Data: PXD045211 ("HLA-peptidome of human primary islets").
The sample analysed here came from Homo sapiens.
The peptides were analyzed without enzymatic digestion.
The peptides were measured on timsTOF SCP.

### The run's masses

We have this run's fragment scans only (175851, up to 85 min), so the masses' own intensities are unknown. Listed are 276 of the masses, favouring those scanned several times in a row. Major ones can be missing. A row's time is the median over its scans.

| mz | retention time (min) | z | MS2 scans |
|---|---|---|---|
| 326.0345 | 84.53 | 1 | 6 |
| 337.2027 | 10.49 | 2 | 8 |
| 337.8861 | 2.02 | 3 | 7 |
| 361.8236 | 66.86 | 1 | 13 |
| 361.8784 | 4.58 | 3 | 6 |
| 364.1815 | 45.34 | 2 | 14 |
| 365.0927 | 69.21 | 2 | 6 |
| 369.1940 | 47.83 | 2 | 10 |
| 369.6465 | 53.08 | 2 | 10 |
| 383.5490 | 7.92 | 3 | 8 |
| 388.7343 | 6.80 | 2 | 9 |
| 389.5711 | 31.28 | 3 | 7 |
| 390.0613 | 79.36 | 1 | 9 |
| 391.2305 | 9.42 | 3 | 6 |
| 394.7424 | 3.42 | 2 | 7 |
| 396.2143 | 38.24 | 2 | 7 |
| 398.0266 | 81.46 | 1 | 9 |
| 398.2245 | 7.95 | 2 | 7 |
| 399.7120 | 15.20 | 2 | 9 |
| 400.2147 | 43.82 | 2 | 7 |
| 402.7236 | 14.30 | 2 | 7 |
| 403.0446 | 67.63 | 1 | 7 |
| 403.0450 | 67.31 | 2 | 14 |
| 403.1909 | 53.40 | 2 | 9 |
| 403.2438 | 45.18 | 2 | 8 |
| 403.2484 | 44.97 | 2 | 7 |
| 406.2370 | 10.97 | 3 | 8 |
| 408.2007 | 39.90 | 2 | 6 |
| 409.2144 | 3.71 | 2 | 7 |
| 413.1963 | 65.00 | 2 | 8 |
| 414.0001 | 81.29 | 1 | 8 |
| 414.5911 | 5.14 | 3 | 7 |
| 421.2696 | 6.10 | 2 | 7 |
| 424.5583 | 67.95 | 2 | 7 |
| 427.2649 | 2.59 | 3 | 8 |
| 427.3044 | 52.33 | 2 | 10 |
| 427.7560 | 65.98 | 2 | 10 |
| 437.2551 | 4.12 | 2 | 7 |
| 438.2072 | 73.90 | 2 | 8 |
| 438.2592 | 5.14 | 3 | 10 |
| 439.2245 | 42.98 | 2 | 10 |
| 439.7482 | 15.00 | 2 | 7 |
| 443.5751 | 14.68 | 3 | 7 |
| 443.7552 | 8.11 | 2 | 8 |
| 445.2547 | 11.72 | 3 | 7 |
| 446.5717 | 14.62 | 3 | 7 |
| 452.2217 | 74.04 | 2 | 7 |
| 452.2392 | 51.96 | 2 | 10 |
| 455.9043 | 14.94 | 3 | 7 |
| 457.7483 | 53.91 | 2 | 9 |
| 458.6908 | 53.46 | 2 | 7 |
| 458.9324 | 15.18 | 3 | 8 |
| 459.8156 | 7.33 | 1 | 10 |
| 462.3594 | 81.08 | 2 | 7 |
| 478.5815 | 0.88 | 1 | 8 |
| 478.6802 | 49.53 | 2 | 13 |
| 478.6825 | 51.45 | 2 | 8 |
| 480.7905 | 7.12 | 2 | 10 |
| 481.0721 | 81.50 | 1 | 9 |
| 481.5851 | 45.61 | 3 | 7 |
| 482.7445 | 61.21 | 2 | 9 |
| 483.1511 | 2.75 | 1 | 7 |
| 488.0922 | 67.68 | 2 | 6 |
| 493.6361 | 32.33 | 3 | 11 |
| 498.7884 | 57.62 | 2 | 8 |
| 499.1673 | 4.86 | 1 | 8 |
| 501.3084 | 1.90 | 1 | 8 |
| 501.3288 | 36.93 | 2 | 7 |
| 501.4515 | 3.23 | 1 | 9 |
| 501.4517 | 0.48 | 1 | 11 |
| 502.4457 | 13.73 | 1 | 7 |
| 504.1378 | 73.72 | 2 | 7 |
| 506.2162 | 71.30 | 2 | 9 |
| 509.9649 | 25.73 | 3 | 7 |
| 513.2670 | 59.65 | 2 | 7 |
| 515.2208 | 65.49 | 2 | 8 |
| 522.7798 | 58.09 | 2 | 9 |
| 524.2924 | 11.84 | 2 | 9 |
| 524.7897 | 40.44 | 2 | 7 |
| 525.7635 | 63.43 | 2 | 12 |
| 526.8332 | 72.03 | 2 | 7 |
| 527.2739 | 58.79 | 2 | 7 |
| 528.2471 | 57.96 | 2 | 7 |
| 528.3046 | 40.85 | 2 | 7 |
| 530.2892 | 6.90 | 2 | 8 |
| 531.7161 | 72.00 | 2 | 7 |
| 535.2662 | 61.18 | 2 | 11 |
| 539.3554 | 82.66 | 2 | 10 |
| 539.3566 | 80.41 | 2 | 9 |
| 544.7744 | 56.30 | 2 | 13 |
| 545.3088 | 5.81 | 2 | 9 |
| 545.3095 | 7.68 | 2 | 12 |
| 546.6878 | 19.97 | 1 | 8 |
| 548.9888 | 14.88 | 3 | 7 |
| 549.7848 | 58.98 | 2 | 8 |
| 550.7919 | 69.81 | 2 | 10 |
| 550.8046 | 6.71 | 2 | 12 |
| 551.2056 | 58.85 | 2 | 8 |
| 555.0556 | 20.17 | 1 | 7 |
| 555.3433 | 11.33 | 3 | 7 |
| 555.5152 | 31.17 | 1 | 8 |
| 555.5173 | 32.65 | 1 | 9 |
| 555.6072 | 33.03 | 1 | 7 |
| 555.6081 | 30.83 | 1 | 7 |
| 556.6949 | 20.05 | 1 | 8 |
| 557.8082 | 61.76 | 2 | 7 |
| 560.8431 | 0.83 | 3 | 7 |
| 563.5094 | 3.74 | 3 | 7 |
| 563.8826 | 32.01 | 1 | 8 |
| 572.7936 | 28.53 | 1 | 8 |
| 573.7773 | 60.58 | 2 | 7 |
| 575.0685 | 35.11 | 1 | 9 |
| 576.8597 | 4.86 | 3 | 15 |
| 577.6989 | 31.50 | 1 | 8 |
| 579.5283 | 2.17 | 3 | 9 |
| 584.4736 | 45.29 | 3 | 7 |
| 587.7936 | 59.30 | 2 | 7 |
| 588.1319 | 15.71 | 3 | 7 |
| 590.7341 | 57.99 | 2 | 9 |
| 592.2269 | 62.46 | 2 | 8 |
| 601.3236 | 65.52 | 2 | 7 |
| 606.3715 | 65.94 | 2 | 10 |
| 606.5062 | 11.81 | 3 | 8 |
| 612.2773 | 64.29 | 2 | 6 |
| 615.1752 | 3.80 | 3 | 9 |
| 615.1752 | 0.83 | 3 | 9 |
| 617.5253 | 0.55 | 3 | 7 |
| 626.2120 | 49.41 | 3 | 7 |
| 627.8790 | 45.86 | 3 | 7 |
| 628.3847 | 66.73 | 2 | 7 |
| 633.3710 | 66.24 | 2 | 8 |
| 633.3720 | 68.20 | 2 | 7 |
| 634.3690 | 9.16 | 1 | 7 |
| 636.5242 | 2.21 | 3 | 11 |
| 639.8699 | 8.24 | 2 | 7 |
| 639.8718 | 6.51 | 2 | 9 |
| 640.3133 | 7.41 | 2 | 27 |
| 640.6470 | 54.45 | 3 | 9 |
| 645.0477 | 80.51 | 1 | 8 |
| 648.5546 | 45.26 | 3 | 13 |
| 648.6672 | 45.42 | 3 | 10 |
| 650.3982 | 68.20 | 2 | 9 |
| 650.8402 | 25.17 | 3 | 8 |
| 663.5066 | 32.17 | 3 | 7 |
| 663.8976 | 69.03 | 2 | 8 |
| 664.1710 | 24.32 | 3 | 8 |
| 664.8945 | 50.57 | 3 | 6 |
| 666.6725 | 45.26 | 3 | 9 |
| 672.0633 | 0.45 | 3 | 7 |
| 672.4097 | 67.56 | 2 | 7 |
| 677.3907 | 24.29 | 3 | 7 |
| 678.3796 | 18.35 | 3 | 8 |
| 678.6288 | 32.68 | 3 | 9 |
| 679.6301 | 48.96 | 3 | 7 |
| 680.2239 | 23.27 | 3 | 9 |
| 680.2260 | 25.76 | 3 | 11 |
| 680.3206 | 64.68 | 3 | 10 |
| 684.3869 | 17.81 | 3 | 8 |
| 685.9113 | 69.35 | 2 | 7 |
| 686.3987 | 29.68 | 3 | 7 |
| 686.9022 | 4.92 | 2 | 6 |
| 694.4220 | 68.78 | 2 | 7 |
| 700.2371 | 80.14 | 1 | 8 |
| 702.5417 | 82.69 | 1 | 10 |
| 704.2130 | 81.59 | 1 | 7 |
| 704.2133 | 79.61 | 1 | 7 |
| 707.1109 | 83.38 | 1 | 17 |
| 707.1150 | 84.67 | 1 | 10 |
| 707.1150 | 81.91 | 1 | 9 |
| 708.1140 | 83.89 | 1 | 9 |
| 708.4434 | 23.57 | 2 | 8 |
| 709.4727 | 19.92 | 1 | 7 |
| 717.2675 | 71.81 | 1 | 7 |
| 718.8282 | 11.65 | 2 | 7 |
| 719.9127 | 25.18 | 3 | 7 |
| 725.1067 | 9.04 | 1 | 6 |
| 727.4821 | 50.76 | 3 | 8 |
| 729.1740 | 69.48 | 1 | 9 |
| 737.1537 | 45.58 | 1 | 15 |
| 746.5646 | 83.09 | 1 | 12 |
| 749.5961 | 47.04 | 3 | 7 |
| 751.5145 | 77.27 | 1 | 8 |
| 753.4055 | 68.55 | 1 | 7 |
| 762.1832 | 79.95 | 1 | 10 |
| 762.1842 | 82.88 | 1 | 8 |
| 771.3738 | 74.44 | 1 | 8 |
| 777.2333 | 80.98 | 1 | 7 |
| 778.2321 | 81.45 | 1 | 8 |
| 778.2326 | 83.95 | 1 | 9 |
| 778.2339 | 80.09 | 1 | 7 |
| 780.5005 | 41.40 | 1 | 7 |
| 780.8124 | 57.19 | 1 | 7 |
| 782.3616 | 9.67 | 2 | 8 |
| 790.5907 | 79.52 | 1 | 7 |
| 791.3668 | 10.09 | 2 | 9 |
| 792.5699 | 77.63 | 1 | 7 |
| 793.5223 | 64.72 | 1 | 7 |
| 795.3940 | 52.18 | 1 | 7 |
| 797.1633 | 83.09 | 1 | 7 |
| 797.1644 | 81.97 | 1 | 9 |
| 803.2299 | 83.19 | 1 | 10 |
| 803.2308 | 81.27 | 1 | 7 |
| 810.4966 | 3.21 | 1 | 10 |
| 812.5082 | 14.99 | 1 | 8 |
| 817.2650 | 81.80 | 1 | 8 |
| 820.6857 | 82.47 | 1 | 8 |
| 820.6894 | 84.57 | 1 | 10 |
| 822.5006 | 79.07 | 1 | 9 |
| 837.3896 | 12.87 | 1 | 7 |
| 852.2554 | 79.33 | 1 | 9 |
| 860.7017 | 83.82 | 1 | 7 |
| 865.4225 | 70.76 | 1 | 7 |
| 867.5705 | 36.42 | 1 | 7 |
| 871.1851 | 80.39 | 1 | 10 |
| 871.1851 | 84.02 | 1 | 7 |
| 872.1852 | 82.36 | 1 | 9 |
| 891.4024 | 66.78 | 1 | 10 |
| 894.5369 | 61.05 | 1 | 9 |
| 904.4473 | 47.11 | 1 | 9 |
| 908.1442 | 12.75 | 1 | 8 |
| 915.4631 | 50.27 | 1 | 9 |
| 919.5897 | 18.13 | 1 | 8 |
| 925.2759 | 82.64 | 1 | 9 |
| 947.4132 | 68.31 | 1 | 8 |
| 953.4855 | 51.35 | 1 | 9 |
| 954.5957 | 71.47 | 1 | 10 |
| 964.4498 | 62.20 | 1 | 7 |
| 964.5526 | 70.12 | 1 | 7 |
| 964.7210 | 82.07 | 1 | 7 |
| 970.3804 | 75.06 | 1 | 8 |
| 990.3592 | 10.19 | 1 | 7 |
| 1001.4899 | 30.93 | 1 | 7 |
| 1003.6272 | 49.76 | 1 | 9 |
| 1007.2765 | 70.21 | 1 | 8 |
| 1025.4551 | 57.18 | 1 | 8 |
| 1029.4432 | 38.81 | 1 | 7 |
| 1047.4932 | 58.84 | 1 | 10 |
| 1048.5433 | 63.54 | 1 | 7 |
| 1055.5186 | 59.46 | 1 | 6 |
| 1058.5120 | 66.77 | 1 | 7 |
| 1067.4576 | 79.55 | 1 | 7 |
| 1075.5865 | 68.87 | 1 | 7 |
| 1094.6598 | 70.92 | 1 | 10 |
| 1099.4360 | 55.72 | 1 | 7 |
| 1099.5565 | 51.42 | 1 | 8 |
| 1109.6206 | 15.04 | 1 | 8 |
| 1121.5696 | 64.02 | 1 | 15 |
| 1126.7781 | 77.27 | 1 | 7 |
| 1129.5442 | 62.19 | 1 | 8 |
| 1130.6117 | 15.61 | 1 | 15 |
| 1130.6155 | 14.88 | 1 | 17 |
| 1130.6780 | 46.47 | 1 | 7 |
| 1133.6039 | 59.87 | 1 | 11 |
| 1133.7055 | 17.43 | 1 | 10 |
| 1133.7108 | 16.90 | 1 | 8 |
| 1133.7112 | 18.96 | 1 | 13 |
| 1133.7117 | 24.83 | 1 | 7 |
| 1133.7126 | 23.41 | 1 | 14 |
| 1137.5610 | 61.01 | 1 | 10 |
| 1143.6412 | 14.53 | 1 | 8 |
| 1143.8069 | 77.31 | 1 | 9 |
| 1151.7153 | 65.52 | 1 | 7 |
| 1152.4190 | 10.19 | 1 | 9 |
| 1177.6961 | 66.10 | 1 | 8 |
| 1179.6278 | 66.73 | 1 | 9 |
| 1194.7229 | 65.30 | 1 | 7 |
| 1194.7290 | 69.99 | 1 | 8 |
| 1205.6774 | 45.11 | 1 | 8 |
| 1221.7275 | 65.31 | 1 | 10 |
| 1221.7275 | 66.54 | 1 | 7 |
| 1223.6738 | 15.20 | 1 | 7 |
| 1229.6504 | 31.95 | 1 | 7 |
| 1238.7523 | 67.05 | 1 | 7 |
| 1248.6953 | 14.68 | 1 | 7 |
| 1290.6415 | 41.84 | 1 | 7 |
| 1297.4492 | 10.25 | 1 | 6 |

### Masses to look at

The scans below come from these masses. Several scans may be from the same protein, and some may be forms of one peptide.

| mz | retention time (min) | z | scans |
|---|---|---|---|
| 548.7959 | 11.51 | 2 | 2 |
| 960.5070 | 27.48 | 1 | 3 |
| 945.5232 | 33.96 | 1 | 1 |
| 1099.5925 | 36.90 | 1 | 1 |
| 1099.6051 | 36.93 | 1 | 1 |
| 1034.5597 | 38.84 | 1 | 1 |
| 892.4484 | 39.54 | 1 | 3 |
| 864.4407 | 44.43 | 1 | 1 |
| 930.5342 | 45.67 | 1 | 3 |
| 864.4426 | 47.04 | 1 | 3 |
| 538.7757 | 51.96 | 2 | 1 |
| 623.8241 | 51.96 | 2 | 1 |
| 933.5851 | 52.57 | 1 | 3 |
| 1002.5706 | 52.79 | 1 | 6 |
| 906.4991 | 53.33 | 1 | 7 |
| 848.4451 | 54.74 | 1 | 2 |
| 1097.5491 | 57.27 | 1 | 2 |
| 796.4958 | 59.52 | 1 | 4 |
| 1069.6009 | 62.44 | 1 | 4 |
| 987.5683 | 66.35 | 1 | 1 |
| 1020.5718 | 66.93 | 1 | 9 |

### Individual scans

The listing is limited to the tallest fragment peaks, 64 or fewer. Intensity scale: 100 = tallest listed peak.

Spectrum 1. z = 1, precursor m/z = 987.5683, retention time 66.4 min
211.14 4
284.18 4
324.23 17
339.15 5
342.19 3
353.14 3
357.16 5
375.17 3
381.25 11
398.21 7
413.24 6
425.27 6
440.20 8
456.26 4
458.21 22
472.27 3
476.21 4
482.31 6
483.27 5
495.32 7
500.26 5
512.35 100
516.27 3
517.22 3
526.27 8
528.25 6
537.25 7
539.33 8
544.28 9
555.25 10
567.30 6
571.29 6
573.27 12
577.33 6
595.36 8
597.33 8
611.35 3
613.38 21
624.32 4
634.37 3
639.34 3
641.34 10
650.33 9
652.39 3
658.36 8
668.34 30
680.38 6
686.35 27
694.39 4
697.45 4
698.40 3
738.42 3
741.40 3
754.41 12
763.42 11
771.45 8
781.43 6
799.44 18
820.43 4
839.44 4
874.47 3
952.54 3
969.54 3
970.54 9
Match: AMATTPLLGL
Estimated confidence: very strong, 99%
Marked peaks: int PL = 211.14; int PLL = 324.23; b4 = 375.17; int PLLG = 381.25; int TTPL = 413.24; int TPLL = 425.27; b5-H2O = 458.21; b5 = 476.21; y5 = 512.35; b6-H2O = 555.25; b6 = 573.27; a7 = 658.36; b7-H2O = 668.34; b7 = 686.35; a8 = 771.45; b8-H2O = 781.43; b8 = 799.44; p-H2O = 969.54; p-NH3 = 970.54

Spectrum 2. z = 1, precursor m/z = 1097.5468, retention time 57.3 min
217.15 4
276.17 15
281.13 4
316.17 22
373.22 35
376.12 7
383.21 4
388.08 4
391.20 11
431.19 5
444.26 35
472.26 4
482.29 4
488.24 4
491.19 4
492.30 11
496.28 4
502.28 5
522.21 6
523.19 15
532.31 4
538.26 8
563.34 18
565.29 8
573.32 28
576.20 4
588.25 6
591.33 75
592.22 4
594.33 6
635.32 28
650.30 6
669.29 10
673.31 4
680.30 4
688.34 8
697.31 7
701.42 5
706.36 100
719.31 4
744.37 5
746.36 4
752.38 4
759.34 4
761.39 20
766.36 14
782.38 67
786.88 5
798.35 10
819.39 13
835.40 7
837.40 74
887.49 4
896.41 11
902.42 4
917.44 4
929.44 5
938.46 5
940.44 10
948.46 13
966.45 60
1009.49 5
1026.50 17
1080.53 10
Match: APFKFDMEL
Estimated confidence: very strong, 99%
Marked peaks: int FK = 276.17; b3 = 316.17; int PFK = 373.22; int DME = 376.12; int KFD = 391.20; b4 = 444.26; int FDME = 523.19; a5 = 563.34; b5-H2O = 573.32; b5 = 591.33; int PFKFD = 635.32; b6-H2O = 688.34; b6 = 706.36; int PFKFDM = 766.36; y6 = 782.38; b7-H2O = 819.39; b7 = 837.40; y7 = 929.44; a8 = 938.46; b8 = 966.45; y8-NH3 = 1009.49; y8 = 1026.50; p-NH3 = 1080.53

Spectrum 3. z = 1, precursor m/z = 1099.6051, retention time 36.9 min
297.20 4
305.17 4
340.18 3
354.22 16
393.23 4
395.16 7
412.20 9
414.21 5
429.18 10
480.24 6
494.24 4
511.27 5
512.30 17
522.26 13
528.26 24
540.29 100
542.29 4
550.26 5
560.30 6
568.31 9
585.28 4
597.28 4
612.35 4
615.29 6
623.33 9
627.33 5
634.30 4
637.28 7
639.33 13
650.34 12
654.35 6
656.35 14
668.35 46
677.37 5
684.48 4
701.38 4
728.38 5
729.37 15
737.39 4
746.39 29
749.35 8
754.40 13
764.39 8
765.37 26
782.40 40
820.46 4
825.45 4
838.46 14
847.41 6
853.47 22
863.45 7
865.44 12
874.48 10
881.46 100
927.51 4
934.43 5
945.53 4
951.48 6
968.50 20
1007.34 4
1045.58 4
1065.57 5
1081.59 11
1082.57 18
Match: GPAKWQNVSL
Estimated confidence: very strong, 99%
Marked peaks: int PAK = 297.20; b4 = 354.22; int WQN = 429.18; a5 = 512.30; int WQNV = 528.26; b5 = 540.29; y5-H2O = 542.29; y5 = 560.30; b6-H2O = 650.34; b6 = 668.35; y6-H2O = 728.38; y6 = 746.39; a7 = 754.40; b7-H2O = 764.39; b7-NH3 = 765.37; b7 = 782.40; a8 = 853.47; b8-H2O = 863.45; y7 = 874.48; b8 = 881.46; y8-H2O = 927.51; b9-NH3 = 951.48; b9 = 968.50; p-H2O = 1081.59; p-NH3 = 1082.57

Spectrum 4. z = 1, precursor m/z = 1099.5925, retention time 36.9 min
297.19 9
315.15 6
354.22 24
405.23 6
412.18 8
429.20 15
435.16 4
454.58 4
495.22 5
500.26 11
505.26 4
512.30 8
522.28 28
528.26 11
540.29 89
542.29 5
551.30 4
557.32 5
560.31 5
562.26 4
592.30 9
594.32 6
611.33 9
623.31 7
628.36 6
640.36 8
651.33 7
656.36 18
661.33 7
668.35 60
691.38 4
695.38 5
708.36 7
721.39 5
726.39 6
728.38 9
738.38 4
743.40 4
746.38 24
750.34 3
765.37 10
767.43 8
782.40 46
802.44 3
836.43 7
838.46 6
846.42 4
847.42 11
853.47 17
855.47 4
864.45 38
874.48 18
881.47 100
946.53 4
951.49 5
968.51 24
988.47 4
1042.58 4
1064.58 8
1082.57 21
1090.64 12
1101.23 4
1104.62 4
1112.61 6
The same precursor as scan 3 and at about the same time. Shared peaks include that scan's b5, b6, b7, b8, b9, y5, y6 and y7.
Match: GPAKWQNVSL
Estimated confidence: very strong, 99%
Marked peaks: int PAK = 297.19; int WQ = 315.15; b4 = 354.22; a5 = 512.30; b5-H2O = 522.28; int WQNV = 528.26; b5 = 540.29; y5-H2O = 542.29; y5 = 560.31; int PAKWQ = 611.33; a6 = 640.36; b6-NH3 = 651.33; b6 = 668.35; y6-H2O = 728.38; y6 = 746.38; b7-NH3 = 765.37; b7 = 782.40; a8 = 853.47; b8-NH3 = 864.45; y7 = 874.48; b8 = 881.47; b9 = 968.51; y9 = 1042.58; p-NH3 = 1082.57

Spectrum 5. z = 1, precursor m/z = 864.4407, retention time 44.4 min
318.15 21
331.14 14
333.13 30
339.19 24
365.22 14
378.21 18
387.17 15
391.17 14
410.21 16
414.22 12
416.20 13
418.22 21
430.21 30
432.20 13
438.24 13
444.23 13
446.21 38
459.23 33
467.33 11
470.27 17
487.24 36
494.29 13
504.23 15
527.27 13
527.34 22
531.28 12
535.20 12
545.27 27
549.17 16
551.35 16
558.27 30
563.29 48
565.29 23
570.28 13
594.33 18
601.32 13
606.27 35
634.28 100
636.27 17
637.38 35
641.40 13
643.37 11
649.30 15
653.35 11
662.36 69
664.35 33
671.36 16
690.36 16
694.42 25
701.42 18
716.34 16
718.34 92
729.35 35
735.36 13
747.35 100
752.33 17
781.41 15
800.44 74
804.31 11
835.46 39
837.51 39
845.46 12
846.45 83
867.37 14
Match: AMVGAGM[Oxidation]LV
Estimated confidence: very strong, 98%
Marked peaks: int GM[Oxidation]L = 318.15; int GAGM[Oxidation] = 333.13; y3 = 378.21; b5 = 430.21; b6 = 487.24; y6 = 563.29; b7-CH4SO = 570.28; a7 = 606.27; b7 = 634.28; y7 = 662.36; b8-H2O = 729.35; b8 = 747.35; p-CH4SO = 800.44

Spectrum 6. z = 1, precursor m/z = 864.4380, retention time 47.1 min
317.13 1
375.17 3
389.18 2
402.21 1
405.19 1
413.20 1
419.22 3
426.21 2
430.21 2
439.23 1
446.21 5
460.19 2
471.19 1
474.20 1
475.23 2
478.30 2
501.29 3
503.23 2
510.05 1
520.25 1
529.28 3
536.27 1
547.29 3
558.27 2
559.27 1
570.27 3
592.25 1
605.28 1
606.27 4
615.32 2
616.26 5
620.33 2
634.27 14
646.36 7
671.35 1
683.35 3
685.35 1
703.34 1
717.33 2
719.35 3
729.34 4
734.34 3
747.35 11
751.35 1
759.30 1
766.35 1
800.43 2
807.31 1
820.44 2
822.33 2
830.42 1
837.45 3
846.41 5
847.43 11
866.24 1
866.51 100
Match: AM[Oxidation]VGAGMLV
Estimated confidence: very strong, 99%
Marked peaks: int GAGM = 317.13; b4 = 375.17; b6-CH4SO = 439.23; b5 = 446.21; a6 = 475.23; b6 = 503.23; y6 = 547.29; b7-CH4SO = 570.27; a7 = 606.27; b7-H2O = 616.26; b7 = 634.27; y7 = 646.36; b8-CH4SO = 683.35; a8 = 719.35; b8-H2O = 729.34; b8 = 747.35; p-CH4SO = 800.43; p-H2O = 846.41

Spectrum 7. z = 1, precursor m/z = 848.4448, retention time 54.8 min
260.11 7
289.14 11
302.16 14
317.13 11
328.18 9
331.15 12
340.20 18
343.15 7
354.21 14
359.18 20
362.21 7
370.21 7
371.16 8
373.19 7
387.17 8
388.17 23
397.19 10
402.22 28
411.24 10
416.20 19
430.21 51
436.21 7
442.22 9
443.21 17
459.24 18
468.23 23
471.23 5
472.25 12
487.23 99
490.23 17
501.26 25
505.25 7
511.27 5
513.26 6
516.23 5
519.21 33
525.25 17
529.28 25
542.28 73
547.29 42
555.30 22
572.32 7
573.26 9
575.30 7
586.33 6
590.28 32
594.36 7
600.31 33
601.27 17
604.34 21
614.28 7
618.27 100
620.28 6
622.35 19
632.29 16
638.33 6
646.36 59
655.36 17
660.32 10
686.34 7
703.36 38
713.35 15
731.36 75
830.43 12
Relative to scan 6, this peptide measures about 15.99 Da lighter. The peaks in common include scan 6's y6 and y7. Shifted by that mass: that scan's b4 to 359.18, b5 to 430.21, b6 to 487.23, b7 to 618.27, b8 to 731.36.
Match: AMVGAGMLV
Estimated confidence: very strong, 99%
Marked peaks: int AGM = 260.11; b3 = 302.16; int GAGM = 317.13; b4 = 359.18; y3 = 362.21; int AGML = 373.19; a5 = 402.22; b5 = 430.21; a6 = 459.24; b6 = 487.23; y6 = 547.29; a7 = 590.28; b7 = 618.27; y7 = 646.36; a8 = 703.36; b8-H2O = 713.35; b8 = 731.36; p-H2O = 830.43

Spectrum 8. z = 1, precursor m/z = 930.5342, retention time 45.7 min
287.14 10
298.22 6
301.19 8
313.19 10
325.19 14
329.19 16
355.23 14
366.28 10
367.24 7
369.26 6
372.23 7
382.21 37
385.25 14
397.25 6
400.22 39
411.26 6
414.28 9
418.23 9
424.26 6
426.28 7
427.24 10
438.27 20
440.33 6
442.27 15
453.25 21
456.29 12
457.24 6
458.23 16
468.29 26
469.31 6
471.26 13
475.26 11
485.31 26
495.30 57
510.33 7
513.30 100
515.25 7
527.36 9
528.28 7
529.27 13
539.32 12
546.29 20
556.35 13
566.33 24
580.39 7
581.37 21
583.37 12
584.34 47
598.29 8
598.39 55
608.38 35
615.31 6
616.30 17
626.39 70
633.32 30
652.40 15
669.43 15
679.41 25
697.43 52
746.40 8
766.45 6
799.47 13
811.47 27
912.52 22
Match: ALLSAGLANT
Estimated confidence: very strong, 99%
Marked peaks: y3-H2O = 287.14; b3 = 298.22; int AGLA = 313.19; int LSAG = 329.19; b4 = 385.25; y4-H2O = 400.22; y4 = 418.23; b5-H2O = 438.27; b5 = 456.29; y5-H2O = 457.24; y5-NH3 = 458.23; y5 = 475.26; a6 = 485.31; b6-H2O = 495.30; b6 = 513.30; y6-H2O = 528.28; y6-NH3 = 529.27; y6 = 546.29; a7 = 598.39; b7-H2O = 608.38; y7-H2O = 615.31; y7-NH3 = 616.30; b7 = 626.39; y7 = 633.32; a8 = 669.43; b8-H2O = 679.41; b8 = 697.43; y8 = 746.40; b9 = 811.47; p-H2O = 912.52

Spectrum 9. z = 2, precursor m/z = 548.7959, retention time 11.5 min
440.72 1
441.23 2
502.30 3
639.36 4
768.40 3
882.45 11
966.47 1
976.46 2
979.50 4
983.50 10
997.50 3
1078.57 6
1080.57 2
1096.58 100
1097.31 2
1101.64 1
Match: LTNEHERVV
Estimated confidence: very strong, 99%
Marked peaks: b7^2 = 440.72; y4 = 502.30; y5 = 639.36; y6 = 768.40; y7 = 882.45; y8-NH3 = 966.47; b8 = 979.50; y8 = 983.50; p = 1096.58

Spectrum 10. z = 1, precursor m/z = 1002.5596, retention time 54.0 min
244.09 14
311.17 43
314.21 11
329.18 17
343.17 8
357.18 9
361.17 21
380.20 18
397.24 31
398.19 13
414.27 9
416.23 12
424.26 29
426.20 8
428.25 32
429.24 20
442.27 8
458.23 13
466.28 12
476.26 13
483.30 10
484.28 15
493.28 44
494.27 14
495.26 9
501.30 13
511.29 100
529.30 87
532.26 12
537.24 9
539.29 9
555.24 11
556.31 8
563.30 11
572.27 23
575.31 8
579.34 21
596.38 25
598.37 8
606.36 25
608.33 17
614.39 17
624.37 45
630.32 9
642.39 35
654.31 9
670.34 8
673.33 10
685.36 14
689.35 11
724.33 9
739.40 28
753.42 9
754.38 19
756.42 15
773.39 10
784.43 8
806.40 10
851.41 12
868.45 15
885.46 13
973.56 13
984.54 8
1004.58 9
Match: SILNTINEV
Estimated confidence: very strong, 98%
Marked peaks: int LNT-H2O = 311.17; b3 = 314.21; int LNT = 329.18; y3-H2O = 343.17; int INE = 357.18; y3 = 361.17; b4 = 428.25; int ILNT = 442.27; int TINE = 458.23; a5 = 501.30; b5-H2O = 511.29; b5 = 529.30; a6 = 614.39; b6 = 642.39; y6 = 689.35; b7-NH3 = 739.40; b7 = 756.42; y7-H2O = 784.43; b8-NH3 = 868.45; b8 = 885.46; p-H2O = 984.54

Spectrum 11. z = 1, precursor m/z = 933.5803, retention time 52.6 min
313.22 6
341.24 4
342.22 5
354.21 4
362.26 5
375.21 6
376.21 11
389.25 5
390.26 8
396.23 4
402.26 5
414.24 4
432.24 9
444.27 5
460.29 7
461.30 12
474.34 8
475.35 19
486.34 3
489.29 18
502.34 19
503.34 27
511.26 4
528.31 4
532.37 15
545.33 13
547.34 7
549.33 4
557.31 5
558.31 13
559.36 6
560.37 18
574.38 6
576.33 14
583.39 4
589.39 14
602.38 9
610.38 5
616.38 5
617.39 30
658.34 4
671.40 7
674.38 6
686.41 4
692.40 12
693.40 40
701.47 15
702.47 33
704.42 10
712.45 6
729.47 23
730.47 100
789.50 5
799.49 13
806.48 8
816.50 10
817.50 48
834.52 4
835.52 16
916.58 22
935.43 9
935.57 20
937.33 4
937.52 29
Match: KIFLGGLSV
Estimated confidence: very strong, 99%
Marked peaks: b3 = 389.25; y5-H2O = 414.24; y5 = 432.24; a4 = 474.34; b4 = 502.34; y6 = 545.33; b5 = 559.36; b6 = 616.38; y7-H2O = 674.38; y7 = 692.40; a7 = 701.47; b7-NH3 = 712.45; b7 = 729.47; b8 = 816.50

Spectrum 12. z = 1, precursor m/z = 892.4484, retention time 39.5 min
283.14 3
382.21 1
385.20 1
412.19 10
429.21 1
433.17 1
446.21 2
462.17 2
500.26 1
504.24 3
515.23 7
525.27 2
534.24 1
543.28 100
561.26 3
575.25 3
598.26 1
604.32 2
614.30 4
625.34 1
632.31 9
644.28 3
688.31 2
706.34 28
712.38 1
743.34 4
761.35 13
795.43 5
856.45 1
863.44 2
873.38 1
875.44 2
Match: VSYPGGAEL
Estimated confidence: very strong, 99%
Marked peaks: int PGGA = 283.14; int PGGAE = 412.19; b4-H2O = 429.21; b5 = 504.24; y6-H2O = 525.27; y6 = 543.28; b6 = 561.26; a7 = 604.32; b7-H2O = 614.30; b7 = 632.31; y7 = 706.34; b8-H2O = 743.34; b8 = 761.35

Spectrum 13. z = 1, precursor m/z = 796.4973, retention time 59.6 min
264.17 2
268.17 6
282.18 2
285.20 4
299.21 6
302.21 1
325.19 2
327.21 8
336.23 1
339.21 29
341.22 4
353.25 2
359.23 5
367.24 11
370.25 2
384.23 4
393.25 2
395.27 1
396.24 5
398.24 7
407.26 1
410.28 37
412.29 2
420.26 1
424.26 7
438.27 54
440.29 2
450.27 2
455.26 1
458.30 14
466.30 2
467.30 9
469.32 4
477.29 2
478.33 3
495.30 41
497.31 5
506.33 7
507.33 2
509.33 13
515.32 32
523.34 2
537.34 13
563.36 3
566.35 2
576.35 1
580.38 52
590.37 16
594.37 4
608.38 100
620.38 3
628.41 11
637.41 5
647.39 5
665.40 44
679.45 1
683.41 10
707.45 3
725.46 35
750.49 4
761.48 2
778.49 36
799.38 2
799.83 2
Match: APLGVGLGL
Estimated confidence: very strong, 99%
Marked peaks: int PLG = 268.17; b3 = 282.18; y3 = 302.21; int LGVG = 327.21; b4 = 339.21; y4-H2O = 341.22; y4 = 359.23; int PLGV = 367.24; a5 = 410.28; b5-H2O = 420.26; int PLGVG = 424.26; b5 = 438.27; y5 = 458.30; a6 = 467.30; b6-H2O = 477.29; b6 = 495.30; y6 = 515.32; int PLGVGL = 537.34; a7 = 580.38; b7-H2O = 590.37; b7 = 608.38; y7 = 628.41; a8 = 637.41; b8-H2O = 647.39; b8 = 665.40; y8 = 725.46; p-H2O = 778.49

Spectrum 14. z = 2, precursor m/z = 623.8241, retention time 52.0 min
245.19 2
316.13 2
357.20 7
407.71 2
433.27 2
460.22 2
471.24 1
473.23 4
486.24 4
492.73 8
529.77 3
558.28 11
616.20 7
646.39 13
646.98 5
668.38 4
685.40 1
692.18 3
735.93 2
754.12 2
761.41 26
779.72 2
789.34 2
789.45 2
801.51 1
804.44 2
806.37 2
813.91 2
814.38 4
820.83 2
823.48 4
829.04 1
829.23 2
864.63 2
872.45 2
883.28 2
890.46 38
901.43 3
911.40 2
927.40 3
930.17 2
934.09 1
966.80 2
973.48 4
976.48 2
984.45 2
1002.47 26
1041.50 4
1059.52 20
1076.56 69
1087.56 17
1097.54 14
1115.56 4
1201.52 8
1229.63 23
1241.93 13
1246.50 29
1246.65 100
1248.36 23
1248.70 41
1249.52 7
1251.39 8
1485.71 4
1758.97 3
Match: GLWEDGRSTLL
Estimated confidence: very strong, 99%
Marked peaks: y2 = 245.19; int WE = 316.13; b3 = 357.20; b7^2 = 407.71; y4 = 433.27; b4 = 486.24; b9-H2O^2 = 492.73; y9-H2O^2 = 529.77; b10^2 = 558.28; y6 = 646.39; y7 = 761.41; b7 = 814.38; y8-H2O = 872.45; y8 = 890.46; b8 = 901.43; b9-H2O = 984.45; b9 = 1002.47; y9-NH3 = 1059.52; y9 = 1076.56; a10 = 1087.56; b10-H2O = 1097.54; b10 = 1115.56; p = 1246.65

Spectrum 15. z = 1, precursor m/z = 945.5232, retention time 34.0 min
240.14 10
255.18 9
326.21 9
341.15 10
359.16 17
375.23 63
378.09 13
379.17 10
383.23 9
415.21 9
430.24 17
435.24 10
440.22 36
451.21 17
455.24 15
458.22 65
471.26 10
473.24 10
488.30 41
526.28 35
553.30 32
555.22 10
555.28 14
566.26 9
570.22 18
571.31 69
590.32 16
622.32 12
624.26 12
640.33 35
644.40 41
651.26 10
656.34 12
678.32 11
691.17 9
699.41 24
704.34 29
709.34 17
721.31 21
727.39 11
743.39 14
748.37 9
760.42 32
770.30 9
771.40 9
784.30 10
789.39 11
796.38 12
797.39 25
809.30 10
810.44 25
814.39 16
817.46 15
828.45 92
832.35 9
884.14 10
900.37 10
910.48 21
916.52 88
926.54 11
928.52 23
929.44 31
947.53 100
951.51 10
Match: SVDGVIKEV
Estimated confidence: very strong, 99%
Marked peaks: b4-H2O = 341.15; b4 = 359.16; y3 = 375.23; b5-H2O = 440.22; b5 = 458.22; y4 = 488.30; b6-H2O = 553.30; b6 = 571.31; y6 = 644.40; b7 = 699.41; b8-H2O = 810.44; b8 = 828.45; p-NH3 = 928.52

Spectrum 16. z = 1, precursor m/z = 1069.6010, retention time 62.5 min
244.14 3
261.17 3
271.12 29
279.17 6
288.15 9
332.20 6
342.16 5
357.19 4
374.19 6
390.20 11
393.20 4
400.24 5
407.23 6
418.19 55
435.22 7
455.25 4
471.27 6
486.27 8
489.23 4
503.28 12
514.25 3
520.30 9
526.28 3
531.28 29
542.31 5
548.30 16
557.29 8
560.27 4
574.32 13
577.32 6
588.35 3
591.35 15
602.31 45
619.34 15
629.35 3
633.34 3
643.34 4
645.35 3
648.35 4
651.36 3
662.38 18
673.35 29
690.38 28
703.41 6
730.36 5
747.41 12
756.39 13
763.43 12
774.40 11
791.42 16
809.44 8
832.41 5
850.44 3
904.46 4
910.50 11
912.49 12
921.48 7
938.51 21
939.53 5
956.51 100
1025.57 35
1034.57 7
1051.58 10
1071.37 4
Match: MRFLAATFL
Estimated confidence: very strong, 99%
Marked peaks: y2-H2O = 261.17; y2 = 279.17; b2 = 288.15; int FLA = 332.20; a3 = 407.23; b3 = 435.22; a4 = 520.30; b4-NH3 = 531.28; b4 = 548.30; a5 = 591.35; b5-NH3 = 602.31; b5 = 619.34; a6 = 662.38; b6-NH3 = 673.35; b6 = 690.38; a7 = 763.43; b7-NH3 = 774.40; b7 = 791.42; a8 = 910.50; b8-NH3 = 921.48; b8 = 938.51; b8 iso1 = 939.53; p-H2O = 1051.58

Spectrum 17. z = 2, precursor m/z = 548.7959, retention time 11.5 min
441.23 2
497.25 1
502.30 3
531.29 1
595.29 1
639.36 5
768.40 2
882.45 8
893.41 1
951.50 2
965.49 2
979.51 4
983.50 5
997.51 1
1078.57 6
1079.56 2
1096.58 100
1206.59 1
The same precursor as scan 9 and at about the same time. The peaks in common include scan 9's b8, y4, y5, y6, y7 and y8.
Match: LTNEHERVV
Estimated confidence: very strong, 99%
Marked peaks: y4 = 502.30; b5 = 595.29; y5 = 639.36; y6 = 768.40; y7 = 882.45; a8 = 951.50; y8-H2O = 965.49; b8 = 979.51; y8 = 983.50; p = 1096.58

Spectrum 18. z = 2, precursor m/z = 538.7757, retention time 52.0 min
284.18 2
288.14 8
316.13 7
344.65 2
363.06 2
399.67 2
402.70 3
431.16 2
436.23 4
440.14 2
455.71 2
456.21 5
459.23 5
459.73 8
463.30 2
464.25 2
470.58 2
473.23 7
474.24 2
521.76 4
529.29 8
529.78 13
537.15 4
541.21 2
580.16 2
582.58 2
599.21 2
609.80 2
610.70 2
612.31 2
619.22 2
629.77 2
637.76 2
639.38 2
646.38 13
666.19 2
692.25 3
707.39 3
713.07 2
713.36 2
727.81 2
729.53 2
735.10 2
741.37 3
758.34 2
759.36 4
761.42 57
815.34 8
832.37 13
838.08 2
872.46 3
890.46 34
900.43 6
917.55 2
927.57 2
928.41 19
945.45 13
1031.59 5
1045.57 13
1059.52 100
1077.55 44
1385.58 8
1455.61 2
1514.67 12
Relative to scan 14, this peptide measures about 170.10 Da lighter. Recurring here: that scan's y6, y7 and y8. Shifted by that mass, divided by the ion's charge: scan 14's b9 to 832.37 (b7 here), b10 to 945.45 (b8 here), b10^2 to 473.23 (b8^2 here).
Match: WEDGRSTLL
Estimated confidence: strong, 90%
Marked peaks: a2 = 288.14; b2 = 316.13; b3 = 431.16; b8^2 = 473.23; p-H2O^2 = 529.78; y6 = 646.38; y7 = 761.42; b7-NH3 = 815.34; b7 = 832.37; y8-H2O = 872.46; y8 = 890.46; b8-NH3 = 928.41; b8 = 945.45

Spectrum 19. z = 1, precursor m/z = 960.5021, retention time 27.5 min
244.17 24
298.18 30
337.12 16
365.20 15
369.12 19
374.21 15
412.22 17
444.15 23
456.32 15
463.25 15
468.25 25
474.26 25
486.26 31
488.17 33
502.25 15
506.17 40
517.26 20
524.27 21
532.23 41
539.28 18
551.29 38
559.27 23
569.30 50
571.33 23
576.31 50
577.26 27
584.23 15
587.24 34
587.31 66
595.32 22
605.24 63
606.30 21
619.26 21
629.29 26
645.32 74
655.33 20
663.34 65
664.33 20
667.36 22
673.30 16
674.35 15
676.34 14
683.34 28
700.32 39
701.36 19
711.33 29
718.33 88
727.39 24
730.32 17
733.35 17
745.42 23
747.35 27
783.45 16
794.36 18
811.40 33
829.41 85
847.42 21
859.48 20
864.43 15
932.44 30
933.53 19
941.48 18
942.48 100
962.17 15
Match: TPVSTTNQL
Estimated confidence: very strong, 99%
Marked peaks: b3 = 298.18; y3 = 374.21; b5-H2O = 468.25; b5 = 486.26; y5-NH3 = 559.27; b6-H2O = 569.30; y5 = 576.31; b6 = 587.31; y6-H2O = 645.32; y6 = 663.34; y6 iso1 = 664.33; b7-H2O = 683.34; b7 = 701.36; b8-H2O = 811.40; b8 = 829.41; y8 = 859.48; p-H2O = 942.48

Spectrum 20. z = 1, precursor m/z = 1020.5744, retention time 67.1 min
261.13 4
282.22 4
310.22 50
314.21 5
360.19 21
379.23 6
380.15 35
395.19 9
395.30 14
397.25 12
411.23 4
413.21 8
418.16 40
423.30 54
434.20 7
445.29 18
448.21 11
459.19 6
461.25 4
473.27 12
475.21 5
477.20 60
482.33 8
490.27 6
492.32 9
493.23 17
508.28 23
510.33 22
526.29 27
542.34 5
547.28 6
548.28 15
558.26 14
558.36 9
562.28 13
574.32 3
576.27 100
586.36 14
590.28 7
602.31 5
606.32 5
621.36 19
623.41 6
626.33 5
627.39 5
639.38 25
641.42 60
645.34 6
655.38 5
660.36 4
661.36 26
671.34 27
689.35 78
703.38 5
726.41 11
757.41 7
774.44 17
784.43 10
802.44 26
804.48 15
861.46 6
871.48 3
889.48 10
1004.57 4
Match: SEYPVILSI
Estimated confidence: very strong, 99%
Marked peaks: int YP = 261.13; int PVI = 310.22; y3-H2O = 314.21; int YPV = 360.19; b3 = 380.15; int PVIL = 423.30; b4-H2O = 459.19; int YPVI = 473.27; b4 = 477.20; int PVILS = 510.33; a5 = 548.28; b5-H2O = 558.26; b5 = 576.27; y6-H2O = 623.41; y6 = 641.42; a6 = 661.36; b6-H2O = 671.34; b6 = 689.35; a7 = 774.44; b7-H2O = 784.43; b7 = 802.44; y7 = 804.48; a8 = 861.46; b8 = 889.48

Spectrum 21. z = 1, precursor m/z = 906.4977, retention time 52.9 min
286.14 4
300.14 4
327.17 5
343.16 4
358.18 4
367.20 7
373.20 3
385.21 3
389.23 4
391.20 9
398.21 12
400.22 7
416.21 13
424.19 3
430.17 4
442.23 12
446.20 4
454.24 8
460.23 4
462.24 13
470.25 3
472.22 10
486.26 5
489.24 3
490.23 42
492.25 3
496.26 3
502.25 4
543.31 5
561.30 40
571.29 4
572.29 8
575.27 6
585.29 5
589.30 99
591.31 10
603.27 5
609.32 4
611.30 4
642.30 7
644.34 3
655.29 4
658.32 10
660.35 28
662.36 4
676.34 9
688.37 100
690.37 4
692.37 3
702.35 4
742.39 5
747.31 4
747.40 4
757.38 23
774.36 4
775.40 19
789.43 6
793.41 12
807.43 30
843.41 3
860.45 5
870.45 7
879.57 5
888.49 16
Match: VPTSGFVSL
Estimated confidence: very strong, 99%
Marked peaks: int PTS = 286.14; int PTSG = 343.16; b4-H2O = 367.20; b4 = 385.21; int SGFV = 391.20; b5 = 442.23; int PTSGF = 490.23; a6 = 561.30; b6-H2O = 571.29; b6 = 589.30; b7 = 688.37; y7-H2O = 692.37; a8 = 747.40; b8-H2O = 757.38; b8 = 775.40; y8 = 807.43; p-H2O = 888.49

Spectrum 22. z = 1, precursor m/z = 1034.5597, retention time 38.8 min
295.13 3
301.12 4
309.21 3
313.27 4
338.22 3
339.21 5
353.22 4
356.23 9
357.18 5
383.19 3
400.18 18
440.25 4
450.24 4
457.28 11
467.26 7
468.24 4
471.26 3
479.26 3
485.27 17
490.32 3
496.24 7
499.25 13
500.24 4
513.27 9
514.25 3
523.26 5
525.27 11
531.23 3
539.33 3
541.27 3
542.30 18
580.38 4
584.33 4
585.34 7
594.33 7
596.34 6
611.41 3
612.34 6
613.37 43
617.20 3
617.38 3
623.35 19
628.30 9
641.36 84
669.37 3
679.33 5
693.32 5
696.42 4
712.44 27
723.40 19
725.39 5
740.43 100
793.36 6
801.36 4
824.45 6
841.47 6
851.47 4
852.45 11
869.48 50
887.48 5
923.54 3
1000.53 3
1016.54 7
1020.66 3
Match: KLNEGVVEF
Estimated confidence: very strong, 99%
Marked peaks: y2 = 295.13; int NEG = 301.12; b3 = 356.23; int LNE = 357.18; int NEGV = 400.18; a4 = 457.28; b4-H2O = 467.26; b4-NH3 = 468.24; b4 = 485.27; b5-NH3 = 525.27; b5 = 542.30; a6 = 613.37; b6-H2O = 623.35; b6 = 641.36; y6 = 679.33; a7 = 712.44; b7-NH3 = 723.40; b7 = 740.43; a8 = 841.47; b8-H2O = 851.47; b8-NH3 = 852.45; b8 = 869.48; p-H2O = 1016.54

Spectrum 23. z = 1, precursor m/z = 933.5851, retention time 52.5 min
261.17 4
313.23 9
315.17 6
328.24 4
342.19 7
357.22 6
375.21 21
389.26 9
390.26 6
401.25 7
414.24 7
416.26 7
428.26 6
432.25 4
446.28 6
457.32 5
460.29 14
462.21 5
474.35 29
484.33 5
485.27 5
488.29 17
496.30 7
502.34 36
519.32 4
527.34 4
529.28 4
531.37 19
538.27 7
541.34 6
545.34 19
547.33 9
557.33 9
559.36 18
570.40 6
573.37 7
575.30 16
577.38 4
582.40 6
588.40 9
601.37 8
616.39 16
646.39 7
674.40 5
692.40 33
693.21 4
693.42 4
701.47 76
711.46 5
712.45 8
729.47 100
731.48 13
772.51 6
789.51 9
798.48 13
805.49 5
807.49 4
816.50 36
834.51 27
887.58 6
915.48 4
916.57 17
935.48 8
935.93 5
The same precursor as scan 11 and at about the same time. Recurring here: scan 11's b4, b5, b6, b7, b8, y5, y6 and y7.
Match: KIFLGGLSV
Estimated confidence: very strong, 99%
Marked peaks: int IF = 261.17; int GGLS = 315.17; y4-H2O = 357.22; int FLGG = 375.21; b3 = 389.26; y5-H2O = 414.24; y5 = 432.25; a4 = 474.35; b4-H2O = 484.33; b4 = 502.34; a5 = 531.37; b5-H2O = 541.34; y6 = 545.34; b5 = 559.36; a6 = 588.40; b6 = 616.39; y7-H2O = 674.40; y7 = 692.40; a7 = 701.47; b7-H2O = 711.46; b7-NH3 = 712.45; b7 = 729.47; b8-H2O = 798.48; y8 = 805.49; b8 = 816.50; p-NH3 = 916.57

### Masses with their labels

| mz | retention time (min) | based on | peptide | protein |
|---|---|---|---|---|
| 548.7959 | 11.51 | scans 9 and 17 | LTNEHERVV | CTNND1 |
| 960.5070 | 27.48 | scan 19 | TPVSTTNQL | MUC6 |
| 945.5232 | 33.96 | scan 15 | SVDGVIKEV | NPC2 |
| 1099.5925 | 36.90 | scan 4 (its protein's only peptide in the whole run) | GPAKWQNVSL | JCAD (rests on one peptide) |
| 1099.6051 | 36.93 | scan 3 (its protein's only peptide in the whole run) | GPAKWQNVSL | JCAD (rests on one peptide) |
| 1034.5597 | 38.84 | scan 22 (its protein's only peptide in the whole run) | KLNEGVVEF | SRSF5 (rests on one peptide) |
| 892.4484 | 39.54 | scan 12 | VSYPGGAEL | MUC6 |
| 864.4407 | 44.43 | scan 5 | AMVGAGM[Oxidation]LV | GHITM |
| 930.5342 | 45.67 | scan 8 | ALLSAGLANT | MUC6 |
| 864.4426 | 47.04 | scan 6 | AM[Oxidation]VGAGMLV | GHITM |
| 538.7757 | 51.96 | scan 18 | WEDGRSTLL | CREB3L1 |
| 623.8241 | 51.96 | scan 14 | GLWEDGRSTLL | CREB3L1 |
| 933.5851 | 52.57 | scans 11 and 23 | KIFLGGLSV | MUC6 |
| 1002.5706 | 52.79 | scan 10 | SILNTINEV | CTNND1 |
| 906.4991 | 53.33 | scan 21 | VPTSGFVSL | MUC6 |
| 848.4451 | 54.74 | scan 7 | AMVGAGMLV | GHITM |
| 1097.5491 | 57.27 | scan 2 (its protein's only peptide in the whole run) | APFKFDMEL | MAPK1 (rests on one peptide) |
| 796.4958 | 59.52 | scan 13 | APLGVGLGL | GHITM |
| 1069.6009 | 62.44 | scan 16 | MRFLAATFL | NPC2 |
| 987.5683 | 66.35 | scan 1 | AMATTPLLGL | CREB3L1 |
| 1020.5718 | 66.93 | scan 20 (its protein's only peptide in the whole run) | SEYPVILSI | PLCG1 (rests on one peptide) |

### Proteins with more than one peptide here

- Scans 1, 14 and 18: 3 peptides of Cyclic AMP-responsive element-binding protein 3-like protein 1 (CREB3L1, Q96BA8). These scans cover residues 152-161 and 433-443 of its 519 residues.
- Scans 5, 6, 7 and 13: 2 peptides of Growth hormone-inducible transmembrane protein (GHITM, Q9H3K2). These scans cover residues 169-177 and 246-254 of its 345 residues.
- Scans 8, 11, 12, 19, 21 and 23: 5 peptides of Mucin-6 (MUC6, Q6W4X9). These scans cover residues 13-22, 834-842, 929-937, 2119-2127 and 2280-2288 of its 2439 residues.
- Scans 9, 10 and 17: 2 peptides of Catenin delta-1 (CTNND1, O60716). These scans cover residues 719-727 and 777-785 of its 968 residues.
- Scans 15 and 16: 2 peptides of NPC intracellular cholesterol transporter 2 (NPC2, P61916). These scans cover residues 1-9 and 29-37 of its 151 residues.